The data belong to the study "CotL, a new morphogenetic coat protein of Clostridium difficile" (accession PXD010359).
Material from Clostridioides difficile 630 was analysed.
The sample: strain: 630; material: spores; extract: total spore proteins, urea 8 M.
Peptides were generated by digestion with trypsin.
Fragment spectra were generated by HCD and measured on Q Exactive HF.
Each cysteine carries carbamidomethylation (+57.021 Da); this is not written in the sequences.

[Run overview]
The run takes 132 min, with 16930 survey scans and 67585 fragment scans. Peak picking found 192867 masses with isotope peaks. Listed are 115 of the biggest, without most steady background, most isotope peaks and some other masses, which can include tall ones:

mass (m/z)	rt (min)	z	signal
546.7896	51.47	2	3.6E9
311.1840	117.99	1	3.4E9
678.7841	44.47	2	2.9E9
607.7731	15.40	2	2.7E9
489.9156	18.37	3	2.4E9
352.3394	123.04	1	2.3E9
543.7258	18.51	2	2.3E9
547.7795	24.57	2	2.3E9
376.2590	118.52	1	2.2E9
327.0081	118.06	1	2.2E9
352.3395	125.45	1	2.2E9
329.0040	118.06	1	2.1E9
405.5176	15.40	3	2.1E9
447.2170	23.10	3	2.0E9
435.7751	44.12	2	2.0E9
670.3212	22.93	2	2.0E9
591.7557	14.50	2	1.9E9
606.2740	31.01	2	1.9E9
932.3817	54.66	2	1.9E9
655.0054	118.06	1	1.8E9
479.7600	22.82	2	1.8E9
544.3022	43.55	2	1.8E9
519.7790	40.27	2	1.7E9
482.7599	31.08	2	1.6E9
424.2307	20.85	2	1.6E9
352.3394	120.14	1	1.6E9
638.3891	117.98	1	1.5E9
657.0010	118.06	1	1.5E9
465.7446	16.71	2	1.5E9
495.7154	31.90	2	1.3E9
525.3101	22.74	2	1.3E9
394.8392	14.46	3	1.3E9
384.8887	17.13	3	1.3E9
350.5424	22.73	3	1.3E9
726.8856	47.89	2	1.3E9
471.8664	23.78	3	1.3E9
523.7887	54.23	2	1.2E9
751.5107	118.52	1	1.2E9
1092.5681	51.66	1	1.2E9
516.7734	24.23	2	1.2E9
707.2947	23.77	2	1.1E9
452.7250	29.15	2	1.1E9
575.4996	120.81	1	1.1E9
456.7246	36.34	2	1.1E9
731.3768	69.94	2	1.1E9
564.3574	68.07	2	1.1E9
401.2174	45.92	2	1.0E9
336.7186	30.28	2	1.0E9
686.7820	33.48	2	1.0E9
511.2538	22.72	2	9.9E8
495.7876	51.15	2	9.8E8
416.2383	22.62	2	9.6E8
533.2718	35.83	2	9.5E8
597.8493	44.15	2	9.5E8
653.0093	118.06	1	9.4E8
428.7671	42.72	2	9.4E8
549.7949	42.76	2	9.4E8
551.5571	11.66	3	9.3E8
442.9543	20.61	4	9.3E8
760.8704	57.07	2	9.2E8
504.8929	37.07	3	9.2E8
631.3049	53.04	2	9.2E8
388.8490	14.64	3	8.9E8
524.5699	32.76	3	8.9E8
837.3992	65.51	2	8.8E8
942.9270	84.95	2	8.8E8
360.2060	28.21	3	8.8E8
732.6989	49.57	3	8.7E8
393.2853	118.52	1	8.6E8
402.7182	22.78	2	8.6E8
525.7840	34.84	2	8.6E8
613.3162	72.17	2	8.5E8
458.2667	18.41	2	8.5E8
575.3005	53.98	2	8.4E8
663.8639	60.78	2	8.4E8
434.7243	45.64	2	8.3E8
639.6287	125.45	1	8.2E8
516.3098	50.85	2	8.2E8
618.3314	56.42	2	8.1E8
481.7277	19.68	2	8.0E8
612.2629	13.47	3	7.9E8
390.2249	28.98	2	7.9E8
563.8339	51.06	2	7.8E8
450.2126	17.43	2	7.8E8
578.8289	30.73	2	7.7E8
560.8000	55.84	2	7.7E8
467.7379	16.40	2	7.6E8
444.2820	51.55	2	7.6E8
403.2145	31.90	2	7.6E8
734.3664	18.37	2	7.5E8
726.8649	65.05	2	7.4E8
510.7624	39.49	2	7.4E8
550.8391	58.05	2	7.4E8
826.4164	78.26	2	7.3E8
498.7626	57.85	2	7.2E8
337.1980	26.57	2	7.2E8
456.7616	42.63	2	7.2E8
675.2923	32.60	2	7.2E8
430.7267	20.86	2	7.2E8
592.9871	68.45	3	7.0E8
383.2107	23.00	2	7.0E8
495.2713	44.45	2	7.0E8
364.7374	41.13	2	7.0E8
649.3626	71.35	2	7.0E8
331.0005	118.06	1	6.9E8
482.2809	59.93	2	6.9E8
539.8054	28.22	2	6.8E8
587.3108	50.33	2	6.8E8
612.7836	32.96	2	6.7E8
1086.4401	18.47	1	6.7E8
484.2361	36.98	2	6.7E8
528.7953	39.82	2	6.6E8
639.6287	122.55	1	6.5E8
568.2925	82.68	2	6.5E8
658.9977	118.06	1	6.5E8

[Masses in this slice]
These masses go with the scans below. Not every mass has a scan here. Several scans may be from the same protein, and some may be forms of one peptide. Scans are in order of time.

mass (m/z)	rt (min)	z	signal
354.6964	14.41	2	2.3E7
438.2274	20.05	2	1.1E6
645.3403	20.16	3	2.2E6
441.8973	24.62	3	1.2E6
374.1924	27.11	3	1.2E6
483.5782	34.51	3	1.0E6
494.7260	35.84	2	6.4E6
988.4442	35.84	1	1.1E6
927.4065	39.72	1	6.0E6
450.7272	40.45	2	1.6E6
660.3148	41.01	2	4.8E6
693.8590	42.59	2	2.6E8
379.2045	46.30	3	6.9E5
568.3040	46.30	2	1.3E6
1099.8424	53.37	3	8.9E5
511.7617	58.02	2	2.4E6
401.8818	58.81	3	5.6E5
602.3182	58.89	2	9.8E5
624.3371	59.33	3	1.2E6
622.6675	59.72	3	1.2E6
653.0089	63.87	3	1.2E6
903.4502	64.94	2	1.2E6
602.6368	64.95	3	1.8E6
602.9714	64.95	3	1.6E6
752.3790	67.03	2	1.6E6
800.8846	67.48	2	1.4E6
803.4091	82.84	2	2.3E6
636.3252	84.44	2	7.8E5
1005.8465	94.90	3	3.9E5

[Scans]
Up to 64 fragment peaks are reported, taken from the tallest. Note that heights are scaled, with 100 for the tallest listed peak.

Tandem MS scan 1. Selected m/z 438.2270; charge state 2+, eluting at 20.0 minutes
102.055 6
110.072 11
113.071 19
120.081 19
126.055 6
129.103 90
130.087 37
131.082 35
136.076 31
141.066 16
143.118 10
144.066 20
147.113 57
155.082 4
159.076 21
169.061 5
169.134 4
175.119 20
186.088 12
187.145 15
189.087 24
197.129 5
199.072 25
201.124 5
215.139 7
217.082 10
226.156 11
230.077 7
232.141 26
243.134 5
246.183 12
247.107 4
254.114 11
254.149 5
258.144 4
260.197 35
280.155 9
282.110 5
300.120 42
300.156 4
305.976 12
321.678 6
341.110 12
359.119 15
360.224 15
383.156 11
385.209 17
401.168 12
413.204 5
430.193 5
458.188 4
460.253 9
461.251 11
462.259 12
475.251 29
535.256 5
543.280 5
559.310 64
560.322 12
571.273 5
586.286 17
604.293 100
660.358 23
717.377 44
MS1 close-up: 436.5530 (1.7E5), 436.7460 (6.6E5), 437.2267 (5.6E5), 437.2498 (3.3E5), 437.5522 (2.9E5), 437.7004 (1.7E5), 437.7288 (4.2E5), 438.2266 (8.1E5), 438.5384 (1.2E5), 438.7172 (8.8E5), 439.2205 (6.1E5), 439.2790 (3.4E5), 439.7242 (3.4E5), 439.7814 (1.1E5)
Peptide: GTIEDNVK (confidence 0.98)
From: Phosphoesterase (CD630_34010, Q180Q0)
Peak identities: 604.293 y5, 129.103 y1-18, 147.113 y1, 717.377 y6, 130.087 y1-17, 131.082 a2, 475.251 y4, 159.076 b2, 586.286 y5-18, 141.066 b2-18, 359.119 int. EDN, 360.224 y3, 341.110 int. EDN-18, 246.183 y2, 102.055 immonium E, 254.149 b3-18, 458.188 int. EDNV

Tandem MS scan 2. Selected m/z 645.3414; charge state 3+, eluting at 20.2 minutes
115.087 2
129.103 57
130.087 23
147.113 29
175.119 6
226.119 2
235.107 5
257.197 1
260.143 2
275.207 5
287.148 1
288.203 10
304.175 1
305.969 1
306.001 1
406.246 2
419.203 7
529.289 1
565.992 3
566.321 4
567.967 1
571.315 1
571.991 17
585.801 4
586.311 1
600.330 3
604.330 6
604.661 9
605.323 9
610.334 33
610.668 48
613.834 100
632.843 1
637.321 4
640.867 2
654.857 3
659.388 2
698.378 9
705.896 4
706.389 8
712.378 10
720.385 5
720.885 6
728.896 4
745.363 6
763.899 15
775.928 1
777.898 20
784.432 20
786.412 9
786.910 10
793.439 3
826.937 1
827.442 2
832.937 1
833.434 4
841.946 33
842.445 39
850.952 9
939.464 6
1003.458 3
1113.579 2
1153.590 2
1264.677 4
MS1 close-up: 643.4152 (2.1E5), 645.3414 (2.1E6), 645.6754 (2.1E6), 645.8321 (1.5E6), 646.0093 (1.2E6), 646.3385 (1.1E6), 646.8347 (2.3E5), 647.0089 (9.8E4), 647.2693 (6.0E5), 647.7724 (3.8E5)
Peptide: unknown

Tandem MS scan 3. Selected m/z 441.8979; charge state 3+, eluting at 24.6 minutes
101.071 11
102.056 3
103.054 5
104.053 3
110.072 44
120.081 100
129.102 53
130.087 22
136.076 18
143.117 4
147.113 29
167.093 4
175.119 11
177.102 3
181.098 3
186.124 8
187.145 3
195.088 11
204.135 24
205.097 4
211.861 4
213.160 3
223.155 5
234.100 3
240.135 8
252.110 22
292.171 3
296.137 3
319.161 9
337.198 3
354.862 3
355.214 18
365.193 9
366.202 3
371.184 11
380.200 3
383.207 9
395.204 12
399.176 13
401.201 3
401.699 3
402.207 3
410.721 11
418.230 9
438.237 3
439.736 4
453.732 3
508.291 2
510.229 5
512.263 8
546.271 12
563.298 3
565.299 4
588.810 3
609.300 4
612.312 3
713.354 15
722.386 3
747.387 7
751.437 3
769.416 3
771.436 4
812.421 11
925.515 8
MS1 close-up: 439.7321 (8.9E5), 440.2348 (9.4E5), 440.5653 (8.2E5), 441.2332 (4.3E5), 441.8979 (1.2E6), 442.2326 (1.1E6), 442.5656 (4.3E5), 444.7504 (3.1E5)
Peptide: FGGHIVTGHVDGK (confidence 0.99)
From: Riboflavin synthase (ribE, Q186Q6)
Peak identities: 120.081 immonium F, 129.102 y1-18, 110.072 immonium H, 147.113 y1, 204.135 y2, 130.087 y1-17, 252.110 int. GGH, 713.354 y7, 399.176 b4, 395.204 int. VTGH, 812.421 y8, 371.184 a4, 195.088 int. GH, 365.193 int. GGHI, 319.161 y3, 418.230 y4, 925.515 y9, 512.263 b5, 186.124 y2-18, 167.093 int. GH-28, 205.097 b2, 588.810 y12(2+), 177.102 a2, 453.732 b9(2+), 213.160 int. IV, 612.312 y6, 354.862 y10(3+), 401.201 y4-17, 296.137 int. TGH

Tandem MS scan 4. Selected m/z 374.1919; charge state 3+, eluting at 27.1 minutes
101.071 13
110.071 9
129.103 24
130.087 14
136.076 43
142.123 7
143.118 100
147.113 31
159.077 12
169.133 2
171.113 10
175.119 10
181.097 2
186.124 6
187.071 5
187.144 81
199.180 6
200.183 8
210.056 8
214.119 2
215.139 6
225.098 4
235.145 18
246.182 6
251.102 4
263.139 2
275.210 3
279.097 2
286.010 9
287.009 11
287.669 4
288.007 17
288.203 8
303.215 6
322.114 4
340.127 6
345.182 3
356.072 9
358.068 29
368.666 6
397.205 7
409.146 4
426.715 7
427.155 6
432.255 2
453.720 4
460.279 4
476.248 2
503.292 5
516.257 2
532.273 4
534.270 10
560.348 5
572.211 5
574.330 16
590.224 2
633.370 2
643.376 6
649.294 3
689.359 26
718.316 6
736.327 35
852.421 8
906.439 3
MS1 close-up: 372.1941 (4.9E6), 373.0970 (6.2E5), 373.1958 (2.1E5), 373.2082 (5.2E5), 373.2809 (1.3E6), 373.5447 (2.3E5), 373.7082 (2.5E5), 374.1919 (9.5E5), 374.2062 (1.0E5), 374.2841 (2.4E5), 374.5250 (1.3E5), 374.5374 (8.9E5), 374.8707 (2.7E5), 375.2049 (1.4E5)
Peptide: TIGISDHSYK (confidence 0.99)
From: Phosphoesterase (CD630_34010, Q180Q0)
Peak identities: 187.144 a2, 136.076 immonium Y, 736.327 y6, 147.113 y1, 129.103 y1-18, 130.087 y1-17, 534.270 y4, 110.071 immonium H, 397.205 y3, 340.127 int. SDH, 368.666 y6(2+), 215.139 b2, 427.155 int. SDHS, 718.316 y6-18, 453.720 y8(2+), 322.114 int. SDH-18, 649.294 y5, 906.439 y8, 516.257 y4-18

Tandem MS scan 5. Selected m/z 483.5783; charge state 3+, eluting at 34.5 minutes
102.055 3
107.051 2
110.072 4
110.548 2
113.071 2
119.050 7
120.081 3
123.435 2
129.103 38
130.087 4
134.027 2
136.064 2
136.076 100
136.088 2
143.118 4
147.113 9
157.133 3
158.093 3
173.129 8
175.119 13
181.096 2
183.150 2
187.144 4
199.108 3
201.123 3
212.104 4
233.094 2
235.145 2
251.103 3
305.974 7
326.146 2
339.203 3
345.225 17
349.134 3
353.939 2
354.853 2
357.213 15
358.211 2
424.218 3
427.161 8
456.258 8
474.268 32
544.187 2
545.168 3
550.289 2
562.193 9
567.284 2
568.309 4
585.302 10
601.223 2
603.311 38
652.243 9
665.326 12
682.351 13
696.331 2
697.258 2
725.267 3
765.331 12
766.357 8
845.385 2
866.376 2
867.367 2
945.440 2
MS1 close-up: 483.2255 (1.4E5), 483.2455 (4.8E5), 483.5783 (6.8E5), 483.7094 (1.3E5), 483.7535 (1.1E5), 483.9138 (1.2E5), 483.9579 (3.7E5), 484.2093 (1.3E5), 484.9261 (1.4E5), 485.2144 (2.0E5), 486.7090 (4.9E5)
Peptide: KIDPNNYEEGIR as its M+1 isotope (confidence 0.99)
From: Glycosyl transferase (CD630_27780, Q183L1)
Peak identities: 136.076 immonium Y, 603.311 y5, 474.268 y4, 345.225 y3, 357.213 b3, 682.351 b6, 175.119 y1, 665.326 b6-17, 585.302 y5-18, 456.258 y4-18, 568.309 b5, 212.104 int. PN, 102.055 immonium E, 339.203 b3-18, 158.093 y1-17, 326.146 int. PNN

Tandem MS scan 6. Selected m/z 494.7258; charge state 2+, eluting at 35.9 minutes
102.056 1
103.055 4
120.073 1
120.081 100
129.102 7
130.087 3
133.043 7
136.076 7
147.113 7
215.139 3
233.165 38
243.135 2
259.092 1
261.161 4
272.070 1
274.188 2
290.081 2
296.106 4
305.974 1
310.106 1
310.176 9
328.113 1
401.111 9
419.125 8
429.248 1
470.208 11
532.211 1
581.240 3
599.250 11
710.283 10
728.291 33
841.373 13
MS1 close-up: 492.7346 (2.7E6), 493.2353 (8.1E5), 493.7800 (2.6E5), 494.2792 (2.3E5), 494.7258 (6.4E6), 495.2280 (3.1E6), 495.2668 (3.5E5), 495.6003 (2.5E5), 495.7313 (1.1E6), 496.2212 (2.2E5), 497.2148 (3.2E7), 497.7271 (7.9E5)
Peptide: FLEECYK (confidence 0.99)
From: Glycosyl transferase (CD630_27780, Q183L1)
Peak identities: 120.081 immonium F, 233.165 a2, 728.291 y5, 841.373 y6, 470.208 y3, 599.250 y4, 710.283 y5-18, 310.176 y2, 401.111 int. EEC-18, 419.125 int. EEC, 129.102 y1-18, 136.076 immonium Y, 133.043 immonium C(cam), 147.113 y1, 261.161 b2, 215.139 int. LE-28, 581.240 y4-18, 130.087 y1-17, 243.135 int. LE, 290.081 int. EC, 102.056 immonium E, 259.092 int. EE, 532.211 int. LEEC, 272.070 int. EC-18

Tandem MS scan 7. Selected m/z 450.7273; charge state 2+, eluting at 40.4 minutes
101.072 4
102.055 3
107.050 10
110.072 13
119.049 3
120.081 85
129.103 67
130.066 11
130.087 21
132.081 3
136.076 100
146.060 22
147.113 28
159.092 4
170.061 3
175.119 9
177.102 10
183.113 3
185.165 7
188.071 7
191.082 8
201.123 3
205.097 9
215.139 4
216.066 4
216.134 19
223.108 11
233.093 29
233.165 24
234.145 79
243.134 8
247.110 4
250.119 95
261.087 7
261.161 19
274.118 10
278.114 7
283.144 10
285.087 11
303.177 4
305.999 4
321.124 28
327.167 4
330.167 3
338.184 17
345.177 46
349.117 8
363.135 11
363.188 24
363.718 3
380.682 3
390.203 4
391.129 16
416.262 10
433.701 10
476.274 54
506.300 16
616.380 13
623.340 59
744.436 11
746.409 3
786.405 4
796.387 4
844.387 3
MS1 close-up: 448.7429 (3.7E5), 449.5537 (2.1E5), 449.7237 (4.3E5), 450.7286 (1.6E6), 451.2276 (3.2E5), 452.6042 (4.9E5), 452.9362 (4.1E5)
Peptide: NYFLESK (confidence 0.99)
From: Glycosyl transferase (CD630_27780, Q183L1)
Peak identities: 136.076 immonium Y, 250.119 a2, 120.081 immonium F, 234.145 y2, 129.103 y1-18, 623.340 y5, 476.274 y4, 345.177 y3-18, 147.113 y1, 233.165 int. FL-28, 363.188 y3, 130.087 y1-17, 261.161 int. FL, 216.134 y2-18, 243.134 int. LE, 261.087 b2-17, 278.114 b2, 786.405 y6, 215.139 int. LE-28, 390.203 int. FLE, 330.167 int. LES, 102.055 immonium E

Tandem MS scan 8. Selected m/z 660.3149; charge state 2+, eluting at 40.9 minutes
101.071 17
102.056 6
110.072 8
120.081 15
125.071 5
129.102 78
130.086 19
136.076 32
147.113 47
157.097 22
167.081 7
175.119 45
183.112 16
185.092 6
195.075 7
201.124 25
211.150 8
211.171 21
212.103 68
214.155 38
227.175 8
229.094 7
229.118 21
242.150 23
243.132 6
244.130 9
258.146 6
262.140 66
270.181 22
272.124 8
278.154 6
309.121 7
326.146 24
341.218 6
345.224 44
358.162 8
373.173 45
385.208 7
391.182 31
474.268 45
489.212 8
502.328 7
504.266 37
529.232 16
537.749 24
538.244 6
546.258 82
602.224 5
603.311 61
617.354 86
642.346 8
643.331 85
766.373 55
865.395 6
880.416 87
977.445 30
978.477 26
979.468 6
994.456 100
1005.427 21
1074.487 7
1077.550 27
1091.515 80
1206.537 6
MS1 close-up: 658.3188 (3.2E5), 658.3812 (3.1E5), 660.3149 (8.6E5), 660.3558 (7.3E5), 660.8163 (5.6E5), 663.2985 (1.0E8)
Peptide: IDPNNYEEGIR (confidence 0.99)
From: Glycosyl transferase (CD630_27780, Q183L1)
Peak identities: 994.456 y8, 880.416 y7, 546.258 y9(2+), 1091.515 y9, 212.103 int. PN, 603.311 y5, 766.373 y6, 474.268 y4, 175.119 y1, 345.224 y3, 136.076 immonium Y, 201.124 a2, 537.749 y9-17(2+), 326.146 int. PNN, 229.118 b2, 489.212 int. PNNY, 1074.487 y9-17, 229.094 int. NN, 1206.537 y10, 102.056 immonium E

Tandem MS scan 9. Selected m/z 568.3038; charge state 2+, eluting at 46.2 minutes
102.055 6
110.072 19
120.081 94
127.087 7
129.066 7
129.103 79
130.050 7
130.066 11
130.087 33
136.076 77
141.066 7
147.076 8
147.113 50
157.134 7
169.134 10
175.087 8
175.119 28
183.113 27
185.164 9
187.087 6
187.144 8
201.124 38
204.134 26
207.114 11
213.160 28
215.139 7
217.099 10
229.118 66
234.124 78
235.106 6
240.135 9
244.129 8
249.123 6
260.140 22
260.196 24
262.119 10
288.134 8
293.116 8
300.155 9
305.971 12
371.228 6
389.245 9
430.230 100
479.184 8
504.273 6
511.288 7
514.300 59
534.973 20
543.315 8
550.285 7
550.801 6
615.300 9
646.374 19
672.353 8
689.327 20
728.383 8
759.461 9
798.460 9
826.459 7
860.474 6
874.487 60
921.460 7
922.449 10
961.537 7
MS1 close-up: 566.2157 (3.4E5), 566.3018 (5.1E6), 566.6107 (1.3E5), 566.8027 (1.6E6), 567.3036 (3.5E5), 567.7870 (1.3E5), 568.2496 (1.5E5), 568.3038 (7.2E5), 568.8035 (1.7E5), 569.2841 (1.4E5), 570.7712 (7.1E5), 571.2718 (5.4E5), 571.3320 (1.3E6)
Peptide: NFDIEKEIK (confidence 0.95)
From: Glycosyl transferase (CD630_27780, Q183L1)
Peak identities: 120.081 immonium F, 129.103 y1-18, 234.124 a2, 874.487 y7, 147.113 y1, 130.087 y1-17, 260.196 y2, 646.374 y5, 262.119 b2, 759.461 y6, 371.228 y3-18, 102.055 immonium E

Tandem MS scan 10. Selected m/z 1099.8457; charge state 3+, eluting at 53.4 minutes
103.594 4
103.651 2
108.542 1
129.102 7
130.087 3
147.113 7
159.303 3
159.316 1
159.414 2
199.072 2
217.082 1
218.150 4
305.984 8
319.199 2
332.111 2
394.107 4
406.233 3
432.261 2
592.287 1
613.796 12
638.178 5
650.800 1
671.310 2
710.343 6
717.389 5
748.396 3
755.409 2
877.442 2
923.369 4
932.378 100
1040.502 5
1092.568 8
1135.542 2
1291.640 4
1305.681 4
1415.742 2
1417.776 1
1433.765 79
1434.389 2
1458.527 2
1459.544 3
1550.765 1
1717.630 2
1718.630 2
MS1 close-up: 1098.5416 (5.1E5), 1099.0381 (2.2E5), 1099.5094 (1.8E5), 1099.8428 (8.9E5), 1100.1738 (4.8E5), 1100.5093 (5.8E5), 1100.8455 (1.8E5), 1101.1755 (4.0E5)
Peptide: no reliable match

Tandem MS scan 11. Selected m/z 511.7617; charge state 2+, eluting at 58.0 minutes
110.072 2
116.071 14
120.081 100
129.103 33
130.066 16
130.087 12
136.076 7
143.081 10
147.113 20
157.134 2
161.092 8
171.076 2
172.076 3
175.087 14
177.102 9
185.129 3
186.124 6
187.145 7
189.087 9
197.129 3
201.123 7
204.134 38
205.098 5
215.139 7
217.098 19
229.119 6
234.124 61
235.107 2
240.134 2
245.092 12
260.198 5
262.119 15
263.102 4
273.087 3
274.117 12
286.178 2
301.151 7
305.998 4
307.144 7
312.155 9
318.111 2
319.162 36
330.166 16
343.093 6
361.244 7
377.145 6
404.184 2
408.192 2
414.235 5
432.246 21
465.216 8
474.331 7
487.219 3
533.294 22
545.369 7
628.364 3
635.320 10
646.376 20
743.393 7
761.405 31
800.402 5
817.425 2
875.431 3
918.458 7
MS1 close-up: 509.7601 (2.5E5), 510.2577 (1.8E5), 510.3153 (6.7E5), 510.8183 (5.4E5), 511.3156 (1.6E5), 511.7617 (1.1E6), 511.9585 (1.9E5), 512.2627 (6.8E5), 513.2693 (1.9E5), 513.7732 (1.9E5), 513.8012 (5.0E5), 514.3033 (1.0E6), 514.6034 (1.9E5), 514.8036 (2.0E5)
Peptide: NFDLTIDGK (confidence 0.99)
From: RNA-binding S4-domain protein (CD630_12080, Q18B73)
Peak identities: 120.081 immonium F, 234.124 a2, 204.134 y2, 319.162 y3, 129.103 y1-18, 761.405 y7, 533.294 y5, 432.246 y4, 147.113 y1, 646.376 y6, 330.166 int. DLT, 262.119 b2, 130.087 y1-17, 245.092 b2-17, 312.155 int. DLT-18, 215.139 int. LT, 201.123 int. DL-28, 187.145 int. LT-28, 301.151 y3-18, 743.393 y7-18, 229.119 int. DL, 186.124 y2-18, 377.145 b3, 414.235 y4-18, 263.102 int. FD, 628.364 y6-18, 197.129 int. LT-18, 235.107 int. FD-28

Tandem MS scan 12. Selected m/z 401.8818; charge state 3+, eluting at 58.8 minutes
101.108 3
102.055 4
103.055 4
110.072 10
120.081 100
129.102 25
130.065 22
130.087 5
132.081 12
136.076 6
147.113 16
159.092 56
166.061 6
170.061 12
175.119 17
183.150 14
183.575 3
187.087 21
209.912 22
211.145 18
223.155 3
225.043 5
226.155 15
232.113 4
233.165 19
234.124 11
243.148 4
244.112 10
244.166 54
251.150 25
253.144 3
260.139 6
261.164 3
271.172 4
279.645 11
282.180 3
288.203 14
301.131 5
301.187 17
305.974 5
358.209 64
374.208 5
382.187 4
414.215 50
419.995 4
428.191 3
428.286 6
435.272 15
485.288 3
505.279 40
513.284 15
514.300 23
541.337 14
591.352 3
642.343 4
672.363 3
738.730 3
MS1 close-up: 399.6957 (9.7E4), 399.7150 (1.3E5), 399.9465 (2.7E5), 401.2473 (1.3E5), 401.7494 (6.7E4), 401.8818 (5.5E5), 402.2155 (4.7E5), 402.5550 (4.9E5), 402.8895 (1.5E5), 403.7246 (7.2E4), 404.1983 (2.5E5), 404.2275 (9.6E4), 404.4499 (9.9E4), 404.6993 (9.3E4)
Peptide: IHYVWFGGPK (confidence 0.99)
From: Glycosyl transferase (CD630_27780, Q183L1)
Peak identities: 120.081 immonium F, 358.209 y4, 159.092 immonium W, 244.166 y2, 414.215 b3, 505.279 y5, 129.102 y1-18, 251.150 b2, 301.187 y3, 147.113 y1, 226.155 y2-18, 513.284 b4, 110.072 immonium H, 136.076 immonium Y, 130.087 y1-17, 301.131 int. HY, 223.155 a2, 253.144 y5(2+), 485.288 a4, 101.108 immonium K

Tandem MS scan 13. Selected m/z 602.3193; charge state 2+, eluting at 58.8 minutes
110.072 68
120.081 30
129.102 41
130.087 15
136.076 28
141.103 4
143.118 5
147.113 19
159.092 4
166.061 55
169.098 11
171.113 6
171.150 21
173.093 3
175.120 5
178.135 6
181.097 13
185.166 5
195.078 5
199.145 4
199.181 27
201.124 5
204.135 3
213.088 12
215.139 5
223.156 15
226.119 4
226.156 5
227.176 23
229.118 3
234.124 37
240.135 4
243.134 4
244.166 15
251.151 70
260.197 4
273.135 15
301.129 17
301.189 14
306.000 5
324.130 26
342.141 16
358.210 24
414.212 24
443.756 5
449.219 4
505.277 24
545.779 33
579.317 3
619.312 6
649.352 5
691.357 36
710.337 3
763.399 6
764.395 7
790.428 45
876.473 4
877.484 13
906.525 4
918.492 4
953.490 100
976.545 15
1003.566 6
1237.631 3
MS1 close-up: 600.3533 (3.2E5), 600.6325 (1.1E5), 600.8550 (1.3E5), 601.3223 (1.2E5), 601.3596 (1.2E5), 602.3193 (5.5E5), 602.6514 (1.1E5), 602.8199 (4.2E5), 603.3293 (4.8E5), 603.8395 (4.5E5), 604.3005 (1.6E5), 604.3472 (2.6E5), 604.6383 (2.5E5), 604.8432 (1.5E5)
Same neutral mass as scan 12, at another charge and at about the same time. Recurring here: scan 12's b2, b3, y1, y2, y3, y4 and y5.
Peptide: IHYVWFGGPK (confidence 0.99)
From: Glycosyl transferase (CD630_27780, Q183L1)
Peak identities: 953.490 y8, 251.151 b2, 110.072 immonium H, 790.428 y7, 129.102 y1-18, 691.357 y6, 545.779 y9(2+), 120.081 immonium F, 136.076 immonium Y, 505.277 y5, 414.212 b3, 358.210 y4, 147.113 y1, 301.129 int. HY, 223.156 a2, 130.087 y1-17, 244.166 y2, 273.135 int. HY-28, 301.189 y3, 226.156 y2-18, 449.219 int. YVW, 159.092 immonium W

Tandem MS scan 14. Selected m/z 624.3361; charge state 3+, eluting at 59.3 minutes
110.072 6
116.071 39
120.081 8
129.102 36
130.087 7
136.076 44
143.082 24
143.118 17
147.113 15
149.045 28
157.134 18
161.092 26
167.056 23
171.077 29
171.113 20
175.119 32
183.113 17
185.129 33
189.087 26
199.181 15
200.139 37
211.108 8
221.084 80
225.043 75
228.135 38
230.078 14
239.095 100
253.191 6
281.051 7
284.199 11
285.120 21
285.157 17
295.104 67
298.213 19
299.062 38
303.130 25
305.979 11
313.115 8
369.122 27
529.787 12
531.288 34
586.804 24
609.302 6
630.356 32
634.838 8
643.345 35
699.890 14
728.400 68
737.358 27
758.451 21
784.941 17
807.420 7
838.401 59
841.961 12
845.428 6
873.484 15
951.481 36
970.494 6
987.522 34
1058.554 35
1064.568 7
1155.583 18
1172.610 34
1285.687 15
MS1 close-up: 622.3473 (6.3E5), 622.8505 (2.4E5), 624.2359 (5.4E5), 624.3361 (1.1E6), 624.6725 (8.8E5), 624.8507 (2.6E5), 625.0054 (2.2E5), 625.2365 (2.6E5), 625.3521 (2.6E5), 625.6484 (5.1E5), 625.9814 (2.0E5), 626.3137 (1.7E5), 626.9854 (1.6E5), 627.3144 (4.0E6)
Peptide: STNLGLLNANDKVNLER (confidence 0.99)
From: Riboflavin synthase (ribE, Q186Q6)
Peak identities: 728.400 y13(2+), 1058.554 y9, 643.345 y11(2+), 531.288 y4, 987.522 y8, 1172.610 y10, 630.356 y5, 175.119 y1, 171.077 b2-18, 161.092 a2, 189.087 b2, 303.130 b3, 586.804 y10(2+), 285.120 b3-18, 758.451 y6, 1155.583 y10-17, 784.941 y14(2+), 285.157 int. NLG, 1285.687 y11, 873.484 y7, 699.890 y12(2+), 841.961 y15(2+), 529.787 y9(2+), 634.838 y11-17(2+), 970.494 y8-17

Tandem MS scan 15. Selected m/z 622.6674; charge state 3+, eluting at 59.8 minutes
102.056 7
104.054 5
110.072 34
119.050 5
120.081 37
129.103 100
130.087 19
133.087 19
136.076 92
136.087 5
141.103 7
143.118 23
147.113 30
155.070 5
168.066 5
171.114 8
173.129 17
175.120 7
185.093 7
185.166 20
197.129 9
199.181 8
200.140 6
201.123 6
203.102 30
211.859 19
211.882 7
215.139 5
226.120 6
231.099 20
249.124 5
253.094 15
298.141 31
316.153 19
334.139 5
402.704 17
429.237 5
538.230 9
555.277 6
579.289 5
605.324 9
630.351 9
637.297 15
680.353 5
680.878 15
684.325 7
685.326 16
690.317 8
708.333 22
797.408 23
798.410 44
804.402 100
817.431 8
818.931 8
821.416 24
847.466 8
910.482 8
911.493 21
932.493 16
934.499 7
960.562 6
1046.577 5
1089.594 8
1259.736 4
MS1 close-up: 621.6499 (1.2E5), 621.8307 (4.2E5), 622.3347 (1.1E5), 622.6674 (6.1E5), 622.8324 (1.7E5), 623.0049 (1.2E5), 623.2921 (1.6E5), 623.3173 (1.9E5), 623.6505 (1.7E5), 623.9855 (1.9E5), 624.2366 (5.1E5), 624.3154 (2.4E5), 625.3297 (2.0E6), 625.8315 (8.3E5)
Peptide: HDGEVVALIKPQFEAGR (confidence 0.99)
From: RNA-binding S4-domain protein (CD630_12080, Q18B73)
Peak identities: 804.402 y7, 120.081 immonium F, 110.072 immonium H, 821.416 b8, 708.333 b7, 402.704 y7(2+), 932.493 y8, 637.297 b6, 253.094 b2, 538.230 b5, 690.317 b7-18, 175.120 y1, 934.499 b9, 102.056 immonium E, 579.289 y5

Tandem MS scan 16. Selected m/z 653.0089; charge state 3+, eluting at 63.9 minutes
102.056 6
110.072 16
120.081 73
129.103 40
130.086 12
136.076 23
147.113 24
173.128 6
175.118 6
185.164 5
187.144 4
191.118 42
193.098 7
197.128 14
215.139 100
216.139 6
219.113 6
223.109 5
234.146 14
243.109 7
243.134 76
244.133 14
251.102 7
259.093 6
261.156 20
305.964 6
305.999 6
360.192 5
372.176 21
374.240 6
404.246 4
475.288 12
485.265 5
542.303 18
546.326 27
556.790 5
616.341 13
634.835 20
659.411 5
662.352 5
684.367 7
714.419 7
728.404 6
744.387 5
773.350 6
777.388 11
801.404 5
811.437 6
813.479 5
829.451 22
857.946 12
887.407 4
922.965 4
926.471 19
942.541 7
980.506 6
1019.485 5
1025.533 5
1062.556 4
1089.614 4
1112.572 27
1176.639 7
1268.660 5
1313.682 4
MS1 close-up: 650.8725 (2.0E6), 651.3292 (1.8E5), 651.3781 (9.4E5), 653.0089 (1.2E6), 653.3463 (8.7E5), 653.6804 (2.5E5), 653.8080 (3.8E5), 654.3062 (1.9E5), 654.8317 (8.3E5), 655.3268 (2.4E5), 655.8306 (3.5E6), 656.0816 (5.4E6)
Peptide: LEINSSHSFLNVNQLNK (confidence 0.99)
From: Phosphoesterase (CD630_34010, Q180Q0)
Peak identities: 215.139 a2, 243.134 b2, 120.081 immonium F, 129.103 y1-18, 147.113 y1, 829.451 y7, 261.156 y2, 110.072 immonium H, 616.341 y5, 130.086 y1-17, 857.946 y15(2+), 942.541 y8, 1176.639 y10, 243.109 int. NQ, 102.056 immonium E, 374.240 y3, 801.404 y14(2+), 744.387 y13(2+), 1089.614 y9

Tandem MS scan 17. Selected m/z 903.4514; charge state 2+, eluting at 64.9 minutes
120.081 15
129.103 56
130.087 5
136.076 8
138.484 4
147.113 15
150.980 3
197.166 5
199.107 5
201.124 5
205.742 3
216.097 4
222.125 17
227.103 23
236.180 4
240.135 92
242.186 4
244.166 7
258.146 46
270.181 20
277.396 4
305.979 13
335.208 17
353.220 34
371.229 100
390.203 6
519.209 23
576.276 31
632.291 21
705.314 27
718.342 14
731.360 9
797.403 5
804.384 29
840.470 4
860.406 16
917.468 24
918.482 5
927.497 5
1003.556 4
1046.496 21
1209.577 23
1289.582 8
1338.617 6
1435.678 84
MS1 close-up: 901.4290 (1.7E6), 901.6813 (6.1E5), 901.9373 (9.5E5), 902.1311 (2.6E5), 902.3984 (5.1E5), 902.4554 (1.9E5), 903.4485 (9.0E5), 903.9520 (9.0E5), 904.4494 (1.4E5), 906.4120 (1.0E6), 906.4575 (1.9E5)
Peptide: EKLPEYEIVEWNEK (confidence 0.99)
From: Glycosyl transferase (CD630_27780, Q183L1)
Peak identities: 371.229 b3, 240.135 b2-18, 1435.678 y11, 129.103 y1-18, 258.146 b2, 353.220 b3-18, 576.276 y4, 804.384 y6, 705.314 y5, 917.468 y7, 519.209 int. PEYE, 227.103 int. PE, 1209.577 y9, 632.291 int. PEYEI, 1046.496 y8, 147.113 y1, 718.342 y11(2+), 731.360 int. PEYEIV, 136.076 immonium Y, 1338.617 y10, 390.203 y3, 199.107 int. PE-28, 130.087 y1-17, 242.186 int. KL

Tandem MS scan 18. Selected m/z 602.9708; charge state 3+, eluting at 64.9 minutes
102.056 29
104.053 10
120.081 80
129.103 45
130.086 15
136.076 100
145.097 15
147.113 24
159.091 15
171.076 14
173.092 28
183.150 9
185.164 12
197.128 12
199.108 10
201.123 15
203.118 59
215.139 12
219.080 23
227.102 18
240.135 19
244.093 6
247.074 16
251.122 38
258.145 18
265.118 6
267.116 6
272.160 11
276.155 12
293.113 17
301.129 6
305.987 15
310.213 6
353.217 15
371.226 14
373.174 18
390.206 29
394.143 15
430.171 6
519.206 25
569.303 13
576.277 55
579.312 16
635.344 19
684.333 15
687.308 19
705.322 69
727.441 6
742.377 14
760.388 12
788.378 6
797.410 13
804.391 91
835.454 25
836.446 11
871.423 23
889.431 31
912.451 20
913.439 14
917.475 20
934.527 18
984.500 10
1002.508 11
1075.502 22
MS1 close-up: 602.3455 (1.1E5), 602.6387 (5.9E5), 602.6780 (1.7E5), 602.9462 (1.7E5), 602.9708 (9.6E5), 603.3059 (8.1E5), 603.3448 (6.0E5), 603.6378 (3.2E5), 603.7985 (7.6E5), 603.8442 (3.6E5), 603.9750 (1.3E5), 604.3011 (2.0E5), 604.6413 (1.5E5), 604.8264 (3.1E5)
Peptide: EKLPEYEIVEWNEK as its M+1 isotope (confidence 0.99)
From: Glycosyl transferase (CD630_27780, Q183L1)
Peak identities: 136.076 immonium Y, 804.391 y6, 705.322 y5, 576.277 y4, 129.103 y1-18, 889.431 b7, 102.056 a1, 519.206 int. PEYE, 147.113 y1, 871.423 b7-18, 917.475 y7, 240.135 b2-18, 687.308 y5-18, 258.145 b2, 227.102 int. PE, 373.174 y3-17, 293.113 int. EY, 579.312 b5-18, 130.086 y1-17, 159.091 immonium W, 353.217 b3-18, 371.226 b3, 742.377 b6-18, 760.388 b6, 276.155 y2, 1002.508 b8, 984.500 b8-18, 199.108 int. PE-28, 301.129 int. WN, 265.118 int. EY-28, 430.171 int. EWN, 244.093 int. NE

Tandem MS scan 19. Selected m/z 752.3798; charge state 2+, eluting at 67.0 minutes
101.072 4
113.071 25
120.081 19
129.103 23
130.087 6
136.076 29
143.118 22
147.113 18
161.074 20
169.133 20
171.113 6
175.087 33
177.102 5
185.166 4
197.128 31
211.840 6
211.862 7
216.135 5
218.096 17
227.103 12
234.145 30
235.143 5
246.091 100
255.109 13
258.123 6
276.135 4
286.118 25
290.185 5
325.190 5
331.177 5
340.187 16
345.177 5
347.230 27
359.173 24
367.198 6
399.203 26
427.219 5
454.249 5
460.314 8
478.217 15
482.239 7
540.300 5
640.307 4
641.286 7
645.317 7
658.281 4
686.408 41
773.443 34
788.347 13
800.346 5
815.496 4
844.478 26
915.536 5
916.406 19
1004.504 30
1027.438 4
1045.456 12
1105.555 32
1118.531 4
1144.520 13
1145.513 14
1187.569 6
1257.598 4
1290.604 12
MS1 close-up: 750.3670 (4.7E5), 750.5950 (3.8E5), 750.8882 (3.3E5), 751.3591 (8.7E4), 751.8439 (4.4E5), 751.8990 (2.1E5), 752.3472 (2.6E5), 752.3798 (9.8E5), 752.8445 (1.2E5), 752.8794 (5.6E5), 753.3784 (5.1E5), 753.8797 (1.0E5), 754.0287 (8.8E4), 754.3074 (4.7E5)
Peptide: no confident match

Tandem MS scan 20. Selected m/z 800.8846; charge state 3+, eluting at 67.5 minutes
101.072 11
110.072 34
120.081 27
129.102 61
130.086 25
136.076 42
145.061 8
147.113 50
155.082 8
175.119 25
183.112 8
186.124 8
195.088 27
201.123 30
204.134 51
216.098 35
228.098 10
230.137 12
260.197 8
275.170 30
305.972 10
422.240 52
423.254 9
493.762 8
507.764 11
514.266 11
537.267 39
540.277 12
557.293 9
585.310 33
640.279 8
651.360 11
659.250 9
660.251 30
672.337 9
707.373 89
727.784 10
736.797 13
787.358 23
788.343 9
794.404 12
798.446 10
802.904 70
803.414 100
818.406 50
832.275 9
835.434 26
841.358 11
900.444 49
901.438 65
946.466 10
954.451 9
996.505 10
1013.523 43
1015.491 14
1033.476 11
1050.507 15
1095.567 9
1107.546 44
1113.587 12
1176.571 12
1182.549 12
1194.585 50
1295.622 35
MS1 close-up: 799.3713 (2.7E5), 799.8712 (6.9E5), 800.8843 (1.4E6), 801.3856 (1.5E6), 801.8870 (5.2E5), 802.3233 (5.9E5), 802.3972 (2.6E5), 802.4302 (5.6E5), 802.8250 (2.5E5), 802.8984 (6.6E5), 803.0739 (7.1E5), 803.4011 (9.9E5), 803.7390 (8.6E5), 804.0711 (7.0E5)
Peptide: no reliable match

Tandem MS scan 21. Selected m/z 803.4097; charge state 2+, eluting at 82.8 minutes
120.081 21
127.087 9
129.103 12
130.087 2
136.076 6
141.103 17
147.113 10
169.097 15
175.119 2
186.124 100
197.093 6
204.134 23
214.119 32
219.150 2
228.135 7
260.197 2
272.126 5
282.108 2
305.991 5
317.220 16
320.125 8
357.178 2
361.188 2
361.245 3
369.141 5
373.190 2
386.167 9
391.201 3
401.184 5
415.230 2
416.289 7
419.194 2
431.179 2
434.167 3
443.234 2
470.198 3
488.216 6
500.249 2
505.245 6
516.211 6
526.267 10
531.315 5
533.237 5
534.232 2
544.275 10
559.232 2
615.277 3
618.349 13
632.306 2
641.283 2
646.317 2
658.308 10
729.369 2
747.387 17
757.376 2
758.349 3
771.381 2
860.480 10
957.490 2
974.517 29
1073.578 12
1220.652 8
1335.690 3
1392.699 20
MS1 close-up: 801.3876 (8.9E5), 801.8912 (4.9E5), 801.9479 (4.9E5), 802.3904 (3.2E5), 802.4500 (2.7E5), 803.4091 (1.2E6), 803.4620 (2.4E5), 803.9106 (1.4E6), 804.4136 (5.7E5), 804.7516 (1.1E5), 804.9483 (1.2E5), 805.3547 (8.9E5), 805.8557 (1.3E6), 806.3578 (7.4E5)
Peptide: NVGDFVNLESDVIGK (confidence 0.99)
From: Riboflavin synthase (ribE, Q186Q6)
Peak identities: 186.124 a2, 214.119 b2, 974.517 y9, 204.134 y2, 120.081 immonium F, 1392.699 y13, 747.387 y7, 317.220 y3, 618.349 y6, 1073.578 y10, 129.103 y1-18, 860.480 y8, 147.113 y1, 386.167 b4, 1220.652 y11, 320.125 int. GDF, 416.289 y4, 228.135 int. NL, 197.093 b2-17, 505.245 a5, 516.211 b5-17, 531.315 y5, 369.141 b4-17, 533.237 b5, 272.126 int. VGD, 615.277 b6-17, 1335.690 y12, 130.087 y1-17, 419.194 int. VGDF, 431.179 int. ESDV, 632.306 b6, 957.490 y9-17, 361.188 int. FVN, 729.369 y7-18, 357.178 int. NLE

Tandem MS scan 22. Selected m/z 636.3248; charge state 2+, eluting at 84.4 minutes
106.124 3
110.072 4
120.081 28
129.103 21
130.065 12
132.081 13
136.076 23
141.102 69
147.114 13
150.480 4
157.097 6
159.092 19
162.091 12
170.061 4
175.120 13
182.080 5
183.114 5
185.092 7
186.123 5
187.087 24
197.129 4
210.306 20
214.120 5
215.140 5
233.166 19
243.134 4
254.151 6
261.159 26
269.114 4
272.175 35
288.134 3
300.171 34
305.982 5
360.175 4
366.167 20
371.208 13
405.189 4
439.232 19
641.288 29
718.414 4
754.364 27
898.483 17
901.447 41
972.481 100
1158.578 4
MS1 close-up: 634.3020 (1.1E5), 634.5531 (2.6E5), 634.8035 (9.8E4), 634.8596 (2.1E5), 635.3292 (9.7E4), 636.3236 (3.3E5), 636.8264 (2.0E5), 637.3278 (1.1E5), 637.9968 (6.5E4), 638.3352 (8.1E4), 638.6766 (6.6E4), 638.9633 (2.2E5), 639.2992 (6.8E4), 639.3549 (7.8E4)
Peptide: LWAFISDYTR (confidence 0.99)
From: Glycosyl transferase (CD630_27780, Q183L1)
Peak identities: 972.481 y8, 901.447 y7, 272.175 a2, 300.171 b2, 641.288 y5, 120.081 immonium F, 754.364 y6, 261.159 int. FI, 136.076 immonium Y, 439.232 y3, 159.092 immonium W, 233.166 int. FI-28, 371.208 b3, 175.120 y1, 1158.578 y9

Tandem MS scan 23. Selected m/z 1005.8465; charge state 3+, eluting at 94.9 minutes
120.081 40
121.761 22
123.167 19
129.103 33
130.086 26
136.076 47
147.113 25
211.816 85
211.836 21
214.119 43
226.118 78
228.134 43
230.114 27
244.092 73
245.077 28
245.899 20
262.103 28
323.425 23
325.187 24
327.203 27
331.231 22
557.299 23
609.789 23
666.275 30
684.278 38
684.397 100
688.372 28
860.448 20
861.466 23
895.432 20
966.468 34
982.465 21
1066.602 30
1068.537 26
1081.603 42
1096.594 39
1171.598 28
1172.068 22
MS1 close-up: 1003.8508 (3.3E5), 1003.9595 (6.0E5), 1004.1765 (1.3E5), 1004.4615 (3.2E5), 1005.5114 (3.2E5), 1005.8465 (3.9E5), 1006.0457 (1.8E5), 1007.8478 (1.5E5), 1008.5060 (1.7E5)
Peptide: unassigned

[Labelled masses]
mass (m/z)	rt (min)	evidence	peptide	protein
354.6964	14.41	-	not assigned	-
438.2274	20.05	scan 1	GTIEDNVK	Phosphoesterase (Q180Q0)
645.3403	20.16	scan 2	not assigned	-
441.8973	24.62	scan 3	FGGHIVTGHVDGK	ribE
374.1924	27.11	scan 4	TIGISDHSYK	Phosphoesterase (Q180Q0)
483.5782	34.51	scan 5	KIDPNNYEEGIR as its M+1 isotope	Glycosyl transferase (Q183L1)
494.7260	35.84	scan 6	FLEECYK	Glycosyl transferase (Q183L1)
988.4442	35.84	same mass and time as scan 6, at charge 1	FLEECYK	Glycosyl transferase (Q183L1)
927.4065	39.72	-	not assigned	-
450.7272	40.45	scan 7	NYFLESK	Glycosyl transferase (Q183L1)
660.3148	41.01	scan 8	IDPNNYEEGIR	Glycosyl transferase (Q183L1)
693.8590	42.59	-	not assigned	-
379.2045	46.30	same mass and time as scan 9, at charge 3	NFDIEKEIK	Glycosyl transferase (Q183L1)
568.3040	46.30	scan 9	NFDIEKEIK	Glycosyl transferase (Q183L1)
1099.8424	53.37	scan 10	not assigned	-
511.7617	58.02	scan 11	NFDLTIDGK	RNA-binding S4-domain protein (Q18B73)
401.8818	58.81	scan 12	IHYVWFGGPK	Glycosyl transferase (Q183L1)
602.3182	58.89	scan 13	IHYVWFGGPK	Glycosyl transferase (Q183L1)
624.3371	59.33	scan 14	STNLGLLNANDKVNLER	ribE
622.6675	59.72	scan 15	HDGEVVALIKPQFEAGR	RNA-binding S4-domain protein (Q18B73)
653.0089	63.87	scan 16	LEINSSHSFLNVNQLNK	Phosphoesterase (Q180Q0)
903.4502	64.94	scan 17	EKLPEYEIVEWNEK	Glycosyl transferase (Q183L1)
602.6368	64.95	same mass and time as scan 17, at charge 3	EKLPEYEIVEWNEK	Glycosyl transferase (Q183L1)
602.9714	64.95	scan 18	EKLPEYEIVEWNEK as its M+1 isotope	Glycosyl transferase (Q183L1)
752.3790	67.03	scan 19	not assigned	-
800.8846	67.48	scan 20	not assigned	-
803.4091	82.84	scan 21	NVGDFVNLESDVIGK	ribE
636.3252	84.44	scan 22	LWAFISDYTR	Glycosyl transferase (Q183L1)
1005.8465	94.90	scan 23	not assigned	-

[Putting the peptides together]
- Scans 1, 4 and 16: 3 peptides of Phosphoesterase (CD630_34010, Q180Q0). These scans cover residues 18-25, 34-43 and 176-192 of its 237 residues.
- Scans 3, 14 and 21: 3 peptides of Riboflavin synthase (ribE, Q186Q6). These scans cover residues 69-85, 93-105 and 173-187 of its 221 residues.
- Scans 5, 6, 7, 8, 9, 12, 13, 17, 18 and 22: 8 peptides of Glycosyl transferase (CD630_27780, Q183L1). These scans cover residues 6-15, 28-50, 54-60, 63-72, 161-172 and 212-218 of its 240 residues.
- Scans 11 and 15: 2 peptides of RNA-binding S4-domain protein (CD630_12080, Q18B73). These scans cover residues 73-81 and 170-186 of its 270 residues.